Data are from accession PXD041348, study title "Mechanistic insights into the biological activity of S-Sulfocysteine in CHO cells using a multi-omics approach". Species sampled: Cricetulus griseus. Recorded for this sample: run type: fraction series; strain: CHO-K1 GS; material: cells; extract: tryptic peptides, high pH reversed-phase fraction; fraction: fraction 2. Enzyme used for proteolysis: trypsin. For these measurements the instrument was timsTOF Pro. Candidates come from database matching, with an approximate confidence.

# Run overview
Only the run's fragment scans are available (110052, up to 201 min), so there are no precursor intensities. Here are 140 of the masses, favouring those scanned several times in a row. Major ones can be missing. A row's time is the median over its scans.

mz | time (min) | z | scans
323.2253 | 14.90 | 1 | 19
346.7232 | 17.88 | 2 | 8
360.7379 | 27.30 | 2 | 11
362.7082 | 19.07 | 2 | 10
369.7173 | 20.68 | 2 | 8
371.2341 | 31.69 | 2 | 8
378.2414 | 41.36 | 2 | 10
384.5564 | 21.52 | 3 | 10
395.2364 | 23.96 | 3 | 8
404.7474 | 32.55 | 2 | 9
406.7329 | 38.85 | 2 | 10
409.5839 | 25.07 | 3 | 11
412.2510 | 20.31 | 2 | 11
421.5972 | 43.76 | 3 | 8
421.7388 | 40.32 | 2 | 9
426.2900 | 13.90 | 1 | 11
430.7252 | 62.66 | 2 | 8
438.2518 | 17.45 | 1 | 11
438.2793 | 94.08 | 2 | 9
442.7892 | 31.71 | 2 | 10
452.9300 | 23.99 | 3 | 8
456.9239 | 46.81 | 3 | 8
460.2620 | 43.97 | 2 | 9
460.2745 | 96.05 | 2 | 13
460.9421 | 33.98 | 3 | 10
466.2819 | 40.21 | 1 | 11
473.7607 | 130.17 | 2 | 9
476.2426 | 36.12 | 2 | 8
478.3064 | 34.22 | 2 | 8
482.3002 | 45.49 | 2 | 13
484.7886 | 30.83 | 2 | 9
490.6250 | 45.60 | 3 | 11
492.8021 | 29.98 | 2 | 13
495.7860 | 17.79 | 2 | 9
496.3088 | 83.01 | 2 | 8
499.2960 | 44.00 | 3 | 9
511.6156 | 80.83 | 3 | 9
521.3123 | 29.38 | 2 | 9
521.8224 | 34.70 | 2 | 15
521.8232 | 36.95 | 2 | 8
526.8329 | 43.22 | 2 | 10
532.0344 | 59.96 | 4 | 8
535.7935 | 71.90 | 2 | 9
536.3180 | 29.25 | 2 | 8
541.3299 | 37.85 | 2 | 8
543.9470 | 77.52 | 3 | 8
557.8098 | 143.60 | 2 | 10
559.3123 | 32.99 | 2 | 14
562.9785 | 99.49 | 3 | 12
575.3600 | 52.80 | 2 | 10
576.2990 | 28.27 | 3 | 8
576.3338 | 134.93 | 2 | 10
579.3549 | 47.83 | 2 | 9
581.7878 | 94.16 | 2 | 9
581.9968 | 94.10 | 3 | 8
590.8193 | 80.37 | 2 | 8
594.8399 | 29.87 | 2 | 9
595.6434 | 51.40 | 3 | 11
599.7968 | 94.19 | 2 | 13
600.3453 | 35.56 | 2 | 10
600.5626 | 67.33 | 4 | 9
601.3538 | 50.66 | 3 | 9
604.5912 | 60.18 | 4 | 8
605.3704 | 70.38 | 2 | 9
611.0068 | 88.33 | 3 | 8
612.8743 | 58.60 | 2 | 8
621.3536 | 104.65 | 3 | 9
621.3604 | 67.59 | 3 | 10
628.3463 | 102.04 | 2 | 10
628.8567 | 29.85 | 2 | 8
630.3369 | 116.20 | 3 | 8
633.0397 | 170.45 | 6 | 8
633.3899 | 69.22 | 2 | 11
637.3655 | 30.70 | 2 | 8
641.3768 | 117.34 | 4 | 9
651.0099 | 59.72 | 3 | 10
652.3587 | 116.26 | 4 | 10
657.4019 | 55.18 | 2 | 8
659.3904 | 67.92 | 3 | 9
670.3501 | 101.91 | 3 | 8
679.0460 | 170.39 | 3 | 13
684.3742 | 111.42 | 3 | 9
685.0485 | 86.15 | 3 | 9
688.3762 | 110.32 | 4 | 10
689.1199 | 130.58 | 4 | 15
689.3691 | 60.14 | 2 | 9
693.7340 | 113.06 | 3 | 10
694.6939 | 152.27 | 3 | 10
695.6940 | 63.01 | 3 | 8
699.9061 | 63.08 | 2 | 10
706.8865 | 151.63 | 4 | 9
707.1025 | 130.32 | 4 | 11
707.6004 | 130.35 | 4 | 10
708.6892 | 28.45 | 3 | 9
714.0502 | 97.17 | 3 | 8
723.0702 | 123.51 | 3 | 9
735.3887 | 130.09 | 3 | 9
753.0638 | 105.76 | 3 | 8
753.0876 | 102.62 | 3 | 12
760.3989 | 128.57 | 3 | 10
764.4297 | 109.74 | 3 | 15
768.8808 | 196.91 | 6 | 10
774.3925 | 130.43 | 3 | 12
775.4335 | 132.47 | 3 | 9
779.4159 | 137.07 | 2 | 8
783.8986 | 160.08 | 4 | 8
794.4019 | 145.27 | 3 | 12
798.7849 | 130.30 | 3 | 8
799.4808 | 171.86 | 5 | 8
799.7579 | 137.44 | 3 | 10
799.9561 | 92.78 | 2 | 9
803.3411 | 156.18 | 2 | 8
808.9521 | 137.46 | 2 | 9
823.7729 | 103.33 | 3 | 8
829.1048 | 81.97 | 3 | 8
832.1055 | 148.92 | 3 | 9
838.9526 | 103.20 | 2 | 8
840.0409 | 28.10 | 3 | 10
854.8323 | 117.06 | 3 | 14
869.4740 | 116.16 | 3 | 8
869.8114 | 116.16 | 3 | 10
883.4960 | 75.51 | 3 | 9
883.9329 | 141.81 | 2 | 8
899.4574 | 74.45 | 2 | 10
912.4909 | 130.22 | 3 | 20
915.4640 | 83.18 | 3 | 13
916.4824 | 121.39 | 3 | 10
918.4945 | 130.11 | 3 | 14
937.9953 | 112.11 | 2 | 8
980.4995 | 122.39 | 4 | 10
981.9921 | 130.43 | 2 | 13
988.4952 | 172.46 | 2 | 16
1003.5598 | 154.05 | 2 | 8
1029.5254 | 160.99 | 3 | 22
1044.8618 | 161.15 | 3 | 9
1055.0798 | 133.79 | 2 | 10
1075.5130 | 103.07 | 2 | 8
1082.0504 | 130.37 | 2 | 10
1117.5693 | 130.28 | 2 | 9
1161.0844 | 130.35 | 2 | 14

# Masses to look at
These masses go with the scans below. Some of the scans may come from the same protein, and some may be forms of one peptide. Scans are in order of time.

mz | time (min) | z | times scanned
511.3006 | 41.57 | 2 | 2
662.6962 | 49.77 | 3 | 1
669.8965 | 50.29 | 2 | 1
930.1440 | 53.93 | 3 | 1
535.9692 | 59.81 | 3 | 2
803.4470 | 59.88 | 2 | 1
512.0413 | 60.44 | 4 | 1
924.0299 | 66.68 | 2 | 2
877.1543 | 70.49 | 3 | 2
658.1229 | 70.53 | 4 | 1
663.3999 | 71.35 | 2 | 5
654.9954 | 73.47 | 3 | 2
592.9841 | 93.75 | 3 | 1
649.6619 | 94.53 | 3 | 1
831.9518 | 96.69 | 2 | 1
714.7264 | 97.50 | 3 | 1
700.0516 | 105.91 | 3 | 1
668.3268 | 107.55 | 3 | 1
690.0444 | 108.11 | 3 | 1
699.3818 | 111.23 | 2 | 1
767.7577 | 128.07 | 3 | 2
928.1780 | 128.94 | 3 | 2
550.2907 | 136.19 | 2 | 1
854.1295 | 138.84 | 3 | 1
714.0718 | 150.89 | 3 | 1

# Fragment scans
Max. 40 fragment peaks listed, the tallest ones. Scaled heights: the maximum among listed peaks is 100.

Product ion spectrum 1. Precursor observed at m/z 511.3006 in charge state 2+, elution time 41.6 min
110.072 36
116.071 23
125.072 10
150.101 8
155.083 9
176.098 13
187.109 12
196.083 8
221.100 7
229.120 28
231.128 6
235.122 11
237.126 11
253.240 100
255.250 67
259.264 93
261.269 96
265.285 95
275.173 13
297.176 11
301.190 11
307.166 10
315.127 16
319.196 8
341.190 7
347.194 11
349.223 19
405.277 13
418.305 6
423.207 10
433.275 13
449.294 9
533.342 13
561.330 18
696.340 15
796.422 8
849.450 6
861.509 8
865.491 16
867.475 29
ID: unidentified

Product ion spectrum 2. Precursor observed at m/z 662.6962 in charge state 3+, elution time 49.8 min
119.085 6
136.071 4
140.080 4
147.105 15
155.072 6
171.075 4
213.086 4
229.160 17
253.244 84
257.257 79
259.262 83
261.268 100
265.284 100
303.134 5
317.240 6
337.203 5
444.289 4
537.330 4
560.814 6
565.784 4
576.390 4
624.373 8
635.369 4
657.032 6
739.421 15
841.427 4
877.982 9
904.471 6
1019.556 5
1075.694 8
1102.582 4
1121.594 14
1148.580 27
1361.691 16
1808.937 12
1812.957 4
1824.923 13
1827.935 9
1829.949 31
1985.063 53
ID: (tmtpro)-RPDTSASEVNSSK(tmtpro) - medium
Source protein: Phospholipase DDHD2 isoform X4 (Ddhd2, A0A9J7JBA5), if the peptide is right
Fragment assignments: y4+ 739.42 | b3++ 337.20 | b7+ 1019.56 | b8+ 1148.58 | b10+ 1361.69 | b8-H2O++ 565.78

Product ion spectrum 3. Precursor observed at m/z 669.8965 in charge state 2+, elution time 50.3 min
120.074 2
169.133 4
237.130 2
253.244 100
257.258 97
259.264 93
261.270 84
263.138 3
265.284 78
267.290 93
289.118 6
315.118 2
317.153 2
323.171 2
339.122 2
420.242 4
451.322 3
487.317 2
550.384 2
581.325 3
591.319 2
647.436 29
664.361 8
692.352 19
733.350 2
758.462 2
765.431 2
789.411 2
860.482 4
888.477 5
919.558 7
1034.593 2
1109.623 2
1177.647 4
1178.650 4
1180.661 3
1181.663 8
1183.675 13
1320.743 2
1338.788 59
ID: (tmtpro)-DSGQPVK(tmtpro) - fairly high
Source protein: Ribosome biogenesis protein BRX1 homolog (Brix1, G3HKF6)
Fragment assignments: y1+ 451.32 | y2+ 550.38 | y3+ 647.44 | y6+ 919.56 | b1+ 420.24 | b4+ 692.35 | b5+ 789.41 | b6+ 888.48 | y4-NH3+ 758.46 | a4+ 664.36 | a6+ 860.48 | prec+ 1338.79

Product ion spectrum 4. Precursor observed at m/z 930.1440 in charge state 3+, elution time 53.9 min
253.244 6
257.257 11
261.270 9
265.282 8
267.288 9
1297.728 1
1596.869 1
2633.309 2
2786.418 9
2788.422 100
ID: no peptide assigned

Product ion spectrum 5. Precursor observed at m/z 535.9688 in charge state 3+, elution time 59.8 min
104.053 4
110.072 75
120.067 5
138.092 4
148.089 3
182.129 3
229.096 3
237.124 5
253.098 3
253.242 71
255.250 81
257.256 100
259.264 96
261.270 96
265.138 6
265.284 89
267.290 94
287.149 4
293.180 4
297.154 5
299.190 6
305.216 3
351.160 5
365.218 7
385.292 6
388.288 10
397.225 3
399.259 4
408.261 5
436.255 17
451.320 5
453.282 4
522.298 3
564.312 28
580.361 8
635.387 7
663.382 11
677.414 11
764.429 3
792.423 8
ID: (tmtpro)-MQVEHPEK(tmtpro) - high
Source protein: Procollagen galactosyltransferase 1 (H671_1g2646, A0A061IMD6)
Fragment assignments: y1+ 451.32 | y2+ 580.36 | y3+ 677.41 | b1+ 436.26 | b2+ 564.31 | b3+ 663.38 | b4+ 792.42 | a1+ 408.26 | a3+ 635.39 | a4+ 764.43 | imm. M 104.05 | imm. H 110.07 | cleaved tag 305.22

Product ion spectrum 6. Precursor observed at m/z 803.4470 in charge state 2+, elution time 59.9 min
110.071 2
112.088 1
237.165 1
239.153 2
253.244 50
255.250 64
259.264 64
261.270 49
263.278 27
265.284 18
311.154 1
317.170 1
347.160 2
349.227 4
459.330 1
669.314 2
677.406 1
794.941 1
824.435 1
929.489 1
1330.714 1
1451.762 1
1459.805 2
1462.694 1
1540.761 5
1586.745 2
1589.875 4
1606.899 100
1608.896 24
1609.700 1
ID: (tmtpro)-MQVEHPEK(tmtpro) - low
Source protein: Procollagen galactosyltransferase 1 (H671_1g2646, A0A061IMD6), if the peptide is right
Fragment assignments: y3+ 677.41 | b5+ 929.49 | prec-NH3++ 794.94 | imm. H 110.07

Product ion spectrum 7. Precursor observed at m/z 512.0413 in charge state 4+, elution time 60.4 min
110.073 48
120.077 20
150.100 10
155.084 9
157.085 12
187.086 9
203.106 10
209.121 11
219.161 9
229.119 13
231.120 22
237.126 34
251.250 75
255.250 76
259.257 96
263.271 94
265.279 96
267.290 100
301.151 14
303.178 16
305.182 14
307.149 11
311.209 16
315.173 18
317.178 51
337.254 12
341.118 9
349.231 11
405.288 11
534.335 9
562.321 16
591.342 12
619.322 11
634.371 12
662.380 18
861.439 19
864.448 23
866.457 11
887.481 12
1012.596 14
ID: (tmtpro)-GATGASQALPPVEHHIR - fairly high
Source protein: Hexosaminidase D (Hexd, A0A9J7JXQ6)
Fragment assignments: y4+ 562.32 | y7+ 887.48 | b4+ 591.34 | b5+ 662.38 | imm. H 110.07

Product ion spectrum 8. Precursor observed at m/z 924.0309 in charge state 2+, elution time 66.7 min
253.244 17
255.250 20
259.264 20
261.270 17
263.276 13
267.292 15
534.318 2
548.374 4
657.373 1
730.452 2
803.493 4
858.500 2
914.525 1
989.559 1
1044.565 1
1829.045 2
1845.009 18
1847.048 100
ID: (tmtpro)-TQPVQGEPSAPK(tmtpro) - fairly high
Source protein: Neural cell adhesion molecule 1 (Ncam1, A0A9J7FY26)
Fragment assignments: y2+ 548.37 | y5+ 803.49 | y7+ 989.56 | y10++ 657.37 | b2+ 534.32 | b5+ 858.50 | b7+ 1044.57 | y6-H2O+ 914.53 | prec+ 1847.05

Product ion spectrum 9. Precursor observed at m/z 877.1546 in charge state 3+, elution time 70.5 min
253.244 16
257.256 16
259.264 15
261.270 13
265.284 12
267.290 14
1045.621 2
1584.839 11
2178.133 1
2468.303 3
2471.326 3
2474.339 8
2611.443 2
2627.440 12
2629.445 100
ID: (tmtpro)-SESQESEAK(tmtpro)PAPTEVK(tmtpro) - low
Source protein: Neural cell adhesion molecule 1 (Ncam1, A0A9J7FY26), if the peptide is right
Fragment assignments: y7+ 1045.62 | b9+ 1584.84 | prec+ 2629.45

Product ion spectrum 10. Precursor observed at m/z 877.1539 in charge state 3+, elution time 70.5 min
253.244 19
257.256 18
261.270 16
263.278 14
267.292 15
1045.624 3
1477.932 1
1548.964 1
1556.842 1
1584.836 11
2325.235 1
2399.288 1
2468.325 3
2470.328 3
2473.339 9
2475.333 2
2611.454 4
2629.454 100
ID: (tmtpro)-SESQESEAK(tmtpro)PAPTEVK(tmtpro) - low
Source protein: Neural cell adhesion molecule 1 (Ncam1, A0A9J7FY26), if the peptide is right
Fragment assignments: y7+ 1045.62 | y8+ 1477.93 | y9+ 1548.96 | b9+ 1584.84 | a9+ 1556.84 | prec+ 2629.45

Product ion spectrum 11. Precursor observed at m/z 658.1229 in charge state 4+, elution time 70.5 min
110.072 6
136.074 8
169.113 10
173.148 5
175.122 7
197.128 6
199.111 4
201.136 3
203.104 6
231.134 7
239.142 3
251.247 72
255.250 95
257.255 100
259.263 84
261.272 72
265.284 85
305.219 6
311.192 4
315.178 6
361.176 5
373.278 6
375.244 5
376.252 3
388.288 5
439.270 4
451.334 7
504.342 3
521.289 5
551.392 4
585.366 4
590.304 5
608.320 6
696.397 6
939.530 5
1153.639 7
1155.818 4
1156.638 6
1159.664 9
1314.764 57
ID: (tmtpro)-SESQESEAK(tmtpro)PAPTEVK(tmtpro) - low
Source protein: Neural cell adhesion molecule 1 (Ncam1, A0A9J7FY26), if the peptide is right
Fragment assignments: y5++ 439.27 | b2+ 521.29 | b3+ 608.32 | b3-H2O+ 590.30

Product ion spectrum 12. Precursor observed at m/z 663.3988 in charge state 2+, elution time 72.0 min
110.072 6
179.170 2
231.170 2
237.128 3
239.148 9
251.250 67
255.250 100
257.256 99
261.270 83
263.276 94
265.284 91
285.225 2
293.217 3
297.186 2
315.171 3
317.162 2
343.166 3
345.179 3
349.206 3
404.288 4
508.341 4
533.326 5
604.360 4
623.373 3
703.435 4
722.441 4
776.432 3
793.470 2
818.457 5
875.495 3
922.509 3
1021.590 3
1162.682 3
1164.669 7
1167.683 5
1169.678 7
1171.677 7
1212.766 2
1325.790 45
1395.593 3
ID: (tmtpro)-VEAVDGK(tmtpro) - medium
Source protein: Procollagen galactosyltransferase 1 (H671_1g2646, A0A061IMD6), if the peptide is right
Fragment assignments: y2+ 508.34 | y3+ 623.37 | y4+ 722.44 | y5+ 793.47 | y6+ 922.51 | b1+ 404.29 | b2+ 533.33 | b3+ 604.36 | b4+ 703.44 | b5+ 818.46 | b6+ 875.50 | y5-NH3+ 776.43 | prec+ 1325.79

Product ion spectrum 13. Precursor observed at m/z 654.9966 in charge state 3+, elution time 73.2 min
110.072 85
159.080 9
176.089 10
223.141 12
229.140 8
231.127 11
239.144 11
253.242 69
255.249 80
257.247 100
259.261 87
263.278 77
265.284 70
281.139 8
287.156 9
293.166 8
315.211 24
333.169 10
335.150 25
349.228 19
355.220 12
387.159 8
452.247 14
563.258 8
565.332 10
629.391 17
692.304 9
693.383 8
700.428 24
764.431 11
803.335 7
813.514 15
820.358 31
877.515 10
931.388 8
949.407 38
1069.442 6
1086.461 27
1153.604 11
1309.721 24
ID: (tmtpro)-M(ox)LQALHEQEIDC(cam)R - high
Source protein: Procollagen galactosyltransferase 1 (H671_1g2646, A0A061IMD6)
Fragment assignments: y2+ 335.15 | y4+ 563.26 | y5+ 692.30 | y6+ 820.36 | y7+ 949.41 | y8+ 1086.46 | b1+ 452.25 | b2+ 565.33 | b3+ 693.38 | b4+ 764.43 | b5+ 877.52 | y6-NH3+ 803.34 | y7-H2O+ 931.39 | y8-NH3+ 1069.44 | b3-CH4SO+ 629.39 | b4-CH4SO+ 700.43 | b5-CH4SO+ 813.51 | imm. H 110.07

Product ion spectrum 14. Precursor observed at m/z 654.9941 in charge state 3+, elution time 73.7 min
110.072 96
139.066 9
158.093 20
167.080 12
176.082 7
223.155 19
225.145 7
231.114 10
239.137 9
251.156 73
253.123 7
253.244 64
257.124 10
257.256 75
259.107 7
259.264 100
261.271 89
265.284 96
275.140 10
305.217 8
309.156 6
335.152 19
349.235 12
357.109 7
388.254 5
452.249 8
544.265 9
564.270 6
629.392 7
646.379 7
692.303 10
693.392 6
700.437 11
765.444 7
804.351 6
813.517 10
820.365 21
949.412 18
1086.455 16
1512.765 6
The same precursor as scan 13 and at about the same time. Recurring here: scan 13's b1+, b3+, y2+, y5+, y6+, y7+ and y8+.
ID: (tmtpro)-M(ox)LQALHEQEIDC(cam)R - high
Source protein: Procollagen galactosyltransferase 1 (H671_1g2646, A0A061IMD6)
Fragment assignments: y2+ 335.15 | y5+ 692.30 | y6+ 820.37 | y7+ 949.41 | y8+ 1086.46 | b1+ 452.25 | b3+ 693.39 | y1-NH3+ 158.09 | b3-CH4SO+ 629.39 | b5-CH4SO+ 813.52 | imm. H 110.07 | cleaved tag 305.22

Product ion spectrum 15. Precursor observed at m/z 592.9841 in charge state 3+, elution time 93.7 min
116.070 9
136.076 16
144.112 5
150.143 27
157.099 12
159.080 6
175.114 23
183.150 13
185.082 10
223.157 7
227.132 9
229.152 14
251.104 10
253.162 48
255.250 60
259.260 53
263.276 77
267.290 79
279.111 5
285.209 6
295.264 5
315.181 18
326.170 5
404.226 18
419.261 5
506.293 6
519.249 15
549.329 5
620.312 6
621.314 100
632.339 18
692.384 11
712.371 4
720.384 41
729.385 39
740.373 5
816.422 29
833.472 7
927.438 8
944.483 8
ID: (tmtpro)-NSDVLQSPLDSAAR - high
Source protein: Procollagen galactosyltransferase 1 (H671_1g2646, A0A061IMD6)
Fragment assignments: y4+ 404.23 | y5+ 519.25 | y6+ 632.34 | y7+ 729.39 | y8+ 816.42 | y9+ 944.48 | b1+ 419.26 | b2+ 506.29 | b3+ 621.31 | b4+ 720.38 | b5+ 833.47 | y7-NH3+ 712.37 | y9-NH3+ 927.44 | internal-PLD 326.17

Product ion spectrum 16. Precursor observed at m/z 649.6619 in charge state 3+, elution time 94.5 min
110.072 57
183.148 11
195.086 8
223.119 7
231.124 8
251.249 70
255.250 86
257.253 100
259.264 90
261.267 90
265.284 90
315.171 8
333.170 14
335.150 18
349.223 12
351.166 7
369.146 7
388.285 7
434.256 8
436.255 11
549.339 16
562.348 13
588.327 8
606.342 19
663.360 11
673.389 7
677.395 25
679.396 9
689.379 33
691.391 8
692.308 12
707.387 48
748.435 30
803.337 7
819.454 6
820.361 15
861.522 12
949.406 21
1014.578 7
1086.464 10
Compared with scan 14, this peptide measures about 16.00 Da lighter. Recurring here: that scan's y2+, y5+, y6+, y7+ and y8+. Moved by the same mass: that scan's b1+ to 436.26, b3+ to 677.40.
ID: (tmtpro)-MLQALHEQEIDC(cam)R - high
Source protein: Procollagen galactosyltransferase 1 (H671_1g2646, A0A061IMD6)
Fragment assignments: y2+ 335.15 | y5+ 692.31 | y6+ 820.36 | y7+ 949.41 | y8+ 1086.46 | b1+ 436.26 | b2+ 549.34 | b3+ 677.40 | b4+ 748.44 | b5+ 861.52 | y6-NH3+ 803.34 | imm. H 110.07

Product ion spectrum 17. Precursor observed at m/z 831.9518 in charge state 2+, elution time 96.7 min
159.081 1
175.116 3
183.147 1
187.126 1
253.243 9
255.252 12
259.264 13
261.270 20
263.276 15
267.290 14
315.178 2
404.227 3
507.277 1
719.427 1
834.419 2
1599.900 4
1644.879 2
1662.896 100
Against scan 15, this peptide measures about 114.04 Da lighter. Recurring here: scan 15's y4+. Shifted by that mass: scan 15's b3+ to 507.28 (b2+ here), b5+ to 719.43 (b4+ here).
ID: (tmtpro)-SDVLQSPLDSAAR - fairly high
Source protein: Procollagen galactosyltransferase 1 (H671_1g2646, A0A061IMD6)
Fragment assignments: y1+ 175.12 | y4+ 404.23 | b2+ 507.28 | b4+ 719.43 | prec+ 1662.90

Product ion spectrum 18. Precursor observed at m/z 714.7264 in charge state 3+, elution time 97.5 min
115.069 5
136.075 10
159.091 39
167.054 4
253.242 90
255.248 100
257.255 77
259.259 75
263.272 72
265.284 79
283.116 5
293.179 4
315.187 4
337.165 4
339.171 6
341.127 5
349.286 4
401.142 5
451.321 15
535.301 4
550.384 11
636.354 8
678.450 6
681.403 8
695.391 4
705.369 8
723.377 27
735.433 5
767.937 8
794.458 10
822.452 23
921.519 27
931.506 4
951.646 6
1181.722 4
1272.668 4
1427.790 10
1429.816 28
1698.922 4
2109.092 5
ID: (tmtpro)-TETSVVWNNEQVK(tmtpro) - high
Source protein: Procollagen galactosyltransferase 1 (H671_1g2646, A0A061IMD6)
Fragment assignments: y1+ 451.32 | y2+ 550.38 | y3+ 678.45 | b2+ 535.30 | b3+ 636.35 | b4+ 723.38 | b5+ 822.45 | b6+ 921.52 | b4-H2O+ 705.37 | a4+ 695.39 | a5+ 794.46 | imm. W 159.09

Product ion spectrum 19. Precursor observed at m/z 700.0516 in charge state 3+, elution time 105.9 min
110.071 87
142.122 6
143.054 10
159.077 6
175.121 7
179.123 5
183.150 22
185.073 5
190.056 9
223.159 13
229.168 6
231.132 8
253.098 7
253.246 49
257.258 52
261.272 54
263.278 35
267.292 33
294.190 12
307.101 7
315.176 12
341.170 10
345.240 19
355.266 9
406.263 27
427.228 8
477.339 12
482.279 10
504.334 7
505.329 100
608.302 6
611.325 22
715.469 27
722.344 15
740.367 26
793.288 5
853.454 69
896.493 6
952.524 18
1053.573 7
ID: (tmtpro)-TVPLTDNTVIEEHLGR - high
Source protein: Large ribosomal subunit protein uL30 (Rpl7l1, G3HR61)
Fragment assignments: y1+ 175.12 | y4+ 482.28 | y5+ 611.33 | y6+ 740.37 | y7+ 853.45 | y7++ 427.23 | y8+ 952.52 | y9+ 1053.57 | b1+ 406.26 | b2+ 505.33 | b4+ 715.47 | y6-H2O+ 722.34 | a2+ 477.34 | imm. H 110.07

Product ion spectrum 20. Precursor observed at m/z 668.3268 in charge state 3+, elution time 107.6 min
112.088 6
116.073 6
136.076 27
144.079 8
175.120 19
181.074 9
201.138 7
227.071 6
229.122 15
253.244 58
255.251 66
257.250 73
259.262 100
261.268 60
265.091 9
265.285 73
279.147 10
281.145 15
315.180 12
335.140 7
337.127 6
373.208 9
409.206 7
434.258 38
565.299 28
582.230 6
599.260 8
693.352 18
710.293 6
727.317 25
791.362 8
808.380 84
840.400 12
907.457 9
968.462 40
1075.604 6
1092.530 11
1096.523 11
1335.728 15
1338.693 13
ID: (tmtpro)-EMQDVQGALQC(cam)YTR - high
Source protein: UDP-N-acetylglucosamine--peptide N-acetylglucosaminyltransferase 110 kDa subunit (Ogt, A0A8C2LUQ3)
Fragment assignments: y1+ 175.12 | y4+ 599.26 | y5+ 727.32 | y6+ 840.40 | y8+ 968.46 | y9+ 1096.52 | b1+ 434.26 | b2+ 565.30 | b3+ 693.35 | b4+ 808.38 | b5+ 907.46 | b7+ 1092.53 | y4-NH3+ 582.23 | y5-NH3+ 710.29 | b4-NH3+ 791.36 | imm. R-NH3 112.09 | imm. Y 136.08

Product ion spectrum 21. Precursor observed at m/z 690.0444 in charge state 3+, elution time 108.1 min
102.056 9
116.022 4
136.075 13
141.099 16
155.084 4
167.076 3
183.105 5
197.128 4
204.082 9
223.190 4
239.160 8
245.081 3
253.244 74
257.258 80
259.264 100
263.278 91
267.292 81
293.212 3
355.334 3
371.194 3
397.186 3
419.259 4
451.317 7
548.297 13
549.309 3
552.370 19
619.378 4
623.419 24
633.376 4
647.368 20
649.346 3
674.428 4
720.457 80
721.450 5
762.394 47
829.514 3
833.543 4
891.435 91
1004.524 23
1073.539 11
ID: (tmtpro)-NEVDEIC(cam)ALPATK(tmtpro) - high
Source protein: Host cell factor 2 (Hcfc2, A0A8C2MYG1)
Fragment assignments: y1+ 451.32 | y2+ 552.37 | y4+ 720.46 | y5+ 833.54 | b1+ 419.26 | b2+ 548.30 | b3+ 647.37 | b4+ 762.39 | b5+ 891.44 | b6+ 1004.52 | a3+ 619.38 | imm. E 102.06

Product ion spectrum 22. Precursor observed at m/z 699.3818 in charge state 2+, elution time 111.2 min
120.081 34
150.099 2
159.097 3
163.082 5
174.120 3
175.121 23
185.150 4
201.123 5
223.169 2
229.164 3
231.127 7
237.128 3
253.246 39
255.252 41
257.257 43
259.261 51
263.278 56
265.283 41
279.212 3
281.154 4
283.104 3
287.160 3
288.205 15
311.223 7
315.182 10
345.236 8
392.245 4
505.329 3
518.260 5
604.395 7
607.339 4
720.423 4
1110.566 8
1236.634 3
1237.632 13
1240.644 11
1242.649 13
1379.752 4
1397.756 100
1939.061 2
ID: (tmtpro)-SLVFEDDLR - high
Source protein: Procollagen galactosyltransferase 1 (H671_1g2646, A0A061IMD6)
Fragment assignments: y1+ 175.12 | y2+ 288.21 | y4+ 518.26 | b1+ 392.25 | b2+ 505.33 | b3+ 604.40 | b7+ 1110.57 | prec+ 1397.76 | imm. F 120.08

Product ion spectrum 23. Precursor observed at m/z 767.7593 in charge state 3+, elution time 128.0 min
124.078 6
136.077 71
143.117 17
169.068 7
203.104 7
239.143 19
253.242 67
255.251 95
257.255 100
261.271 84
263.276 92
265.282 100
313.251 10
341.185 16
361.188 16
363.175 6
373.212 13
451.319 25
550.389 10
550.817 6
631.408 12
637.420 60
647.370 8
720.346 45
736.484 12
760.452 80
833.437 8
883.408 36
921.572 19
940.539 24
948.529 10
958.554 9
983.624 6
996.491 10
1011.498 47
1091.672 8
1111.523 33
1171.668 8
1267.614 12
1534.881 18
ID: (tmtpro)-ENGDYLDVGIGQVSVK(tmtpro) - high
Source protein: Phospholipase DDHD2 isoform X4 (Ddhd2, A0A9J7JBA5)
Fragment assignments: y1+ 451.32 | y2+ 550.39 | y3+ 637.42 | y4+ 736.48 | y6+ 921.57 | y8+ 1091.67 | b4+ 720.35 | b5+ 883.41 | b6+ 996.49 | b7+ 1111.52 | b9+ 1267.61 | imm. Y 136.08

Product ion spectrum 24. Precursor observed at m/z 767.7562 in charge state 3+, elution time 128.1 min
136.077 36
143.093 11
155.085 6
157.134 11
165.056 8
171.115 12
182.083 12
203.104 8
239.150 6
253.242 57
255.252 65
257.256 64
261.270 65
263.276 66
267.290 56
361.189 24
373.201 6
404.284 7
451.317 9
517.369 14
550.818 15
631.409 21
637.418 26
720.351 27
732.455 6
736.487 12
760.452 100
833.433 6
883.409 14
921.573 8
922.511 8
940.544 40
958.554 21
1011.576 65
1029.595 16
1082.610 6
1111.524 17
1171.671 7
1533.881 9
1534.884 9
The same precursor as scan 23 and at about the same time. Recurring here: scan 23's b4+, b5+, b7+, y1+, y3+, y4+ and y6+.
ID: (tmtpro)-ENGDYLDVGIGQVSVK(tmtpro) - fairly high
Source protein: Phospholipase DDHD2 isoform X4 (Ddhd2, A0A9J7JBA5)
Fragment assignments: y1+ 451.32 | y3+ 637.42 | y4+ 736.49 | y6+ 921.57 | b4+ 720.35 | b5+ 883.41 | b7+ 1111.52 | imm. Y 136.08

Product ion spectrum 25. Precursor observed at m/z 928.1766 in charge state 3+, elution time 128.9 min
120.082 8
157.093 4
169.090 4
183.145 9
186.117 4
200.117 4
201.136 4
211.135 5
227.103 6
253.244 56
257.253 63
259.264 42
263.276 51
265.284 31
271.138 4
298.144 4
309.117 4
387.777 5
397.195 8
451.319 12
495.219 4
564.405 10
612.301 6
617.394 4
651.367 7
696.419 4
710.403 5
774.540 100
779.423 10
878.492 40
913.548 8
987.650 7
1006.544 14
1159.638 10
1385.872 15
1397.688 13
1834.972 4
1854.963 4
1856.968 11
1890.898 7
ID: (tmtpro)-SSTAQVQFDEPEATGGVPILK(tmtpro) - fairly high
Source protein: Neural cell adhesion molecule 1 (Ncam1, A0A9J7FY26)
Fragment assignments: y1+ 451.32 | y2+ 564.41 | y4+ 774.54 | y4++ 387.78 | y7+ 987.65 | b4+ 651.37 | b5+ 779.42 | b6+ 878.49 | b7+ 1006.54 | b10+ 1397.69 | imm. F 120.08

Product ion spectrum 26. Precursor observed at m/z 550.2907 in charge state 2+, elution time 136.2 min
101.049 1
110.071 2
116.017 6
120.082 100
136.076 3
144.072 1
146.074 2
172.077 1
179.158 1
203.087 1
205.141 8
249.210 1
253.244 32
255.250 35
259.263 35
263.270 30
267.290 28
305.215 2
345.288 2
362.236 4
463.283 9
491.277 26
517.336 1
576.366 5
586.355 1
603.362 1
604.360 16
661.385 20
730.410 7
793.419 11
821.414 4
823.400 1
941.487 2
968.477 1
ID: (tmtpro)-GELGC(cam)FL - fairly high / (tmtpro)-GEIGC(cam)FL - very low
Leucine and isoleucine cannot be told apart here.
Source protein: Procollagen galactosyltransferase 1 (H671_1g2646, A0A061IMD6)
Fragment assignments under the best match: b1+ 362.24 | b2+ 491.28 | b3+ 604.36 | b4+ 661.39 | b5+ 821.41 | b6+ 968.48 | b3-H2O+ 586.36 | a2+ 463.28 | a3+ 576.37 | a5+ 793.42 | imm. F 120.08 | cleaved tag 305.22

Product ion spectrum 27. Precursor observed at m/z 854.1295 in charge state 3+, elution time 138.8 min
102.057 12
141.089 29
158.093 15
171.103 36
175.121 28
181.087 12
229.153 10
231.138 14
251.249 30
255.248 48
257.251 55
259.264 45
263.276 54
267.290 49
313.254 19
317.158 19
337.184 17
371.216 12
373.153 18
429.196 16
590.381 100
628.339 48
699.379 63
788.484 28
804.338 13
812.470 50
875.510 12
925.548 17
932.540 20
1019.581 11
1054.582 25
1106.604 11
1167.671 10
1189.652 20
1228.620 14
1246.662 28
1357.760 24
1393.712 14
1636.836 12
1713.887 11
ID: (tmtpro)-ATLPTSGSSTGELELLAGEVPAR - high
Source protein: Epsin-1 isoform X2 (LOC100769501, A0A9J7GJY9)
Fragment assignments: y1+ 175.12 | y6+ 628.34 | y7+ 699.38 | y8+ 812.47 | y9+ 925.55 | y10+ 1054.58 | y11+ 1167.67 | b3+ 590.38 | b5+ 788.48 | b6+ 875.51 | b7+ 932.54 | b8+ 1019.58 | b9+ 1106.60 | b12+ 1393.71 | y1-NH3+ 158.09 | b10-H2O+ 1189.65 | b11-H2O+ 1246.66 | internal-GELE 429.20

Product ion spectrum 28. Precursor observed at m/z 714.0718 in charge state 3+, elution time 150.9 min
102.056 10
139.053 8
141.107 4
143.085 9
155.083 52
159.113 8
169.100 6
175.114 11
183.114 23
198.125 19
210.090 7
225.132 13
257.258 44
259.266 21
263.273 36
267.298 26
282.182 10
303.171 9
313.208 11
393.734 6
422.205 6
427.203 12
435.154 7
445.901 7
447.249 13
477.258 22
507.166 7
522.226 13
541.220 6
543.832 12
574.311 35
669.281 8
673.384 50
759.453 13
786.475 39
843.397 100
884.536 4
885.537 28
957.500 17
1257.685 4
ID: (tmtpro)-GDPVLVLSVIPGAAEDQR - fairly high
Source protein: Thioredoxin domain-containing protein 15 isoform X2 (Txndc15, A0A9J7FSC5)
Fragment assignments: y8+ 843.40 | y8++ 422.21 | b2+ 477.26 | b3+ 574.31 | b4+ 673.38 | b5+ 786.48 | b6+ 885.54 | imm. E 102.06

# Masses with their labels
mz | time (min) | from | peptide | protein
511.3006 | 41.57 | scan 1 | unknown | -
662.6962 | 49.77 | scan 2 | (tmtpro)-RPDTSASEVNSSK(tmtpro) (uncertain) | Ddhd2, if the peptide is right
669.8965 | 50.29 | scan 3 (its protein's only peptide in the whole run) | (tmtpro)-DSGQPVK(tmtpro) | Brix1 (rests on one peptide)
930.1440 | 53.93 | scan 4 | unknown | -
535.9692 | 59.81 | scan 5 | (tmtpro)-MQVEHPEK(tmtpro) | Procollagen galactosyltransferase 1 (A0A061IMD6)
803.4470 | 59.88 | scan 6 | (tmtpro)-MQVEHPEK(tmtpro) (uncertain) | Procollagen galactosyltransferase 1 (A0A061IMD6), if the peptide is right
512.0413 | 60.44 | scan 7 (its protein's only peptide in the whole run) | (tmtpro)-GATGASQALPPVEHHIR | Hexd (rests on one peptide)
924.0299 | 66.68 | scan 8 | (tmtpro)-TQPVQGEPSAPK(tmtpro) | Ncam1
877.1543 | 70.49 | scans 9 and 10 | (tmtpro)-SESQESEAK(tmtpro)PAPTEVK(tmtpro) (uncertain) | Ncam1, if the peptide is right
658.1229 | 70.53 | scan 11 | (tmtpro)-SESQESEAK(tmtpro)PAPTEVK(tmtpro) (uncertain) | Ncam1, if the peptide is right
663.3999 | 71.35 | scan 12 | (tmtpro)-VEAVDGK(tmtpro) (uncertain) | Procollagen galactosyltransferase 1 (A0A061IMD6), if the peptide is right
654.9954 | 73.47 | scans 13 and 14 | (tmtpro)-M(ox)LQALHEQEIDC(cam)R | Procollagen galactosyltransferase 1 (A0A061IMD6)
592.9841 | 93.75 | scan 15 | (tmtpro)-NSDVLQSPLDSAAR | Procollagen galactosyltransferase 1 (A0A061IMD6)
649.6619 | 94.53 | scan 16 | (tmtpro)-MLQALHEQEIDC(cam)R | Procollagen galactosyltransferase 1 (A0A061IMD6)
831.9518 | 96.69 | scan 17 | (tmtpro)-SDVLQSPLDSAAR | Procollagen galactosyltransferase 1 (A0A061IMD6)
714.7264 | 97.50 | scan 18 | (tmtpro)-TETSVVWNNEQVK(tmtpro) | Procollagen galactosyltransferase 1 (A0A061IMD6)
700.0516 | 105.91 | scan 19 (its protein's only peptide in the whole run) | (tmtpro)-TVPLTDNTVIEEHLGR | Rpl7l1 (rests on one peptide)
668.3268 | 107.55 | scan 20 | (tmtpro)-EMQDVQGALQC(cam)YTR | Ogt
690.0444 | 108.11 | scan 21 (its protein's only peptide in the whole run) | (tmtpro)-NEVDEIC(cam)ALPATK(tmtpro) | Hcfc2 (rests on one peptide)
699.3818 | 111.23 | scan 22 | (tmtpro)-SLVFEDDLR | Procollagen galactosyltransferase 1 (A0A061IMD6)
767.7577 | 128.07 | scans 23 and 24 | (tmtpro)-ENGDYLDVGIGQVSVK(tmtpro) | Ddhd2
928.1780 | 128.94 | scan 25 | (tmtpro)-SSTAQVQFDEPEATGGVPILK(tmtpro) | Ncam1
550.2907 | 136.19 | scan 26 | (tmtpro)-GELGC(cam)FL | Procollagen galactosyltransferase 1 (A0A061IMD6)
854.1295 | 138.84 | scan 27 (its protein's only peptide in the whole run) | (tmtpro)-ATLPTSGSSTGELELLAGEVPAR | Epsin-1 isoform X2 (A0A9J7GJY9) (rests on one peptide)
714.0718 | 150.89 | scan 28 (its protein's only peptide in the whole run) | (tmtpro)-GDPVLVLSVIPGAAEDQR | Txndc15 (rests on one peptide)

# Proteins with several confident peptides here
- Scans 5, 13, 14, 15, 16, 17, 18, 22 and 26: 7 peptides of Procollagen galactosyltransferase 1 (H671_1g2646, A0A061IMD6). These scans cover residues 851-863, 901-907, 924-932, 949-956, 1048-1060 and 1083-1096 of its 1099 residues. Scans 6 and 12 may belong here too.
- Scans 8 and 25: 2 peptides of Neural cell adhesion molecule 1 (Ncam1, A0A9J7FY26). These scans cover residues 513-533 and 596-607 of its 1122 residues. Scans 9, 10 and 11 may belong here too.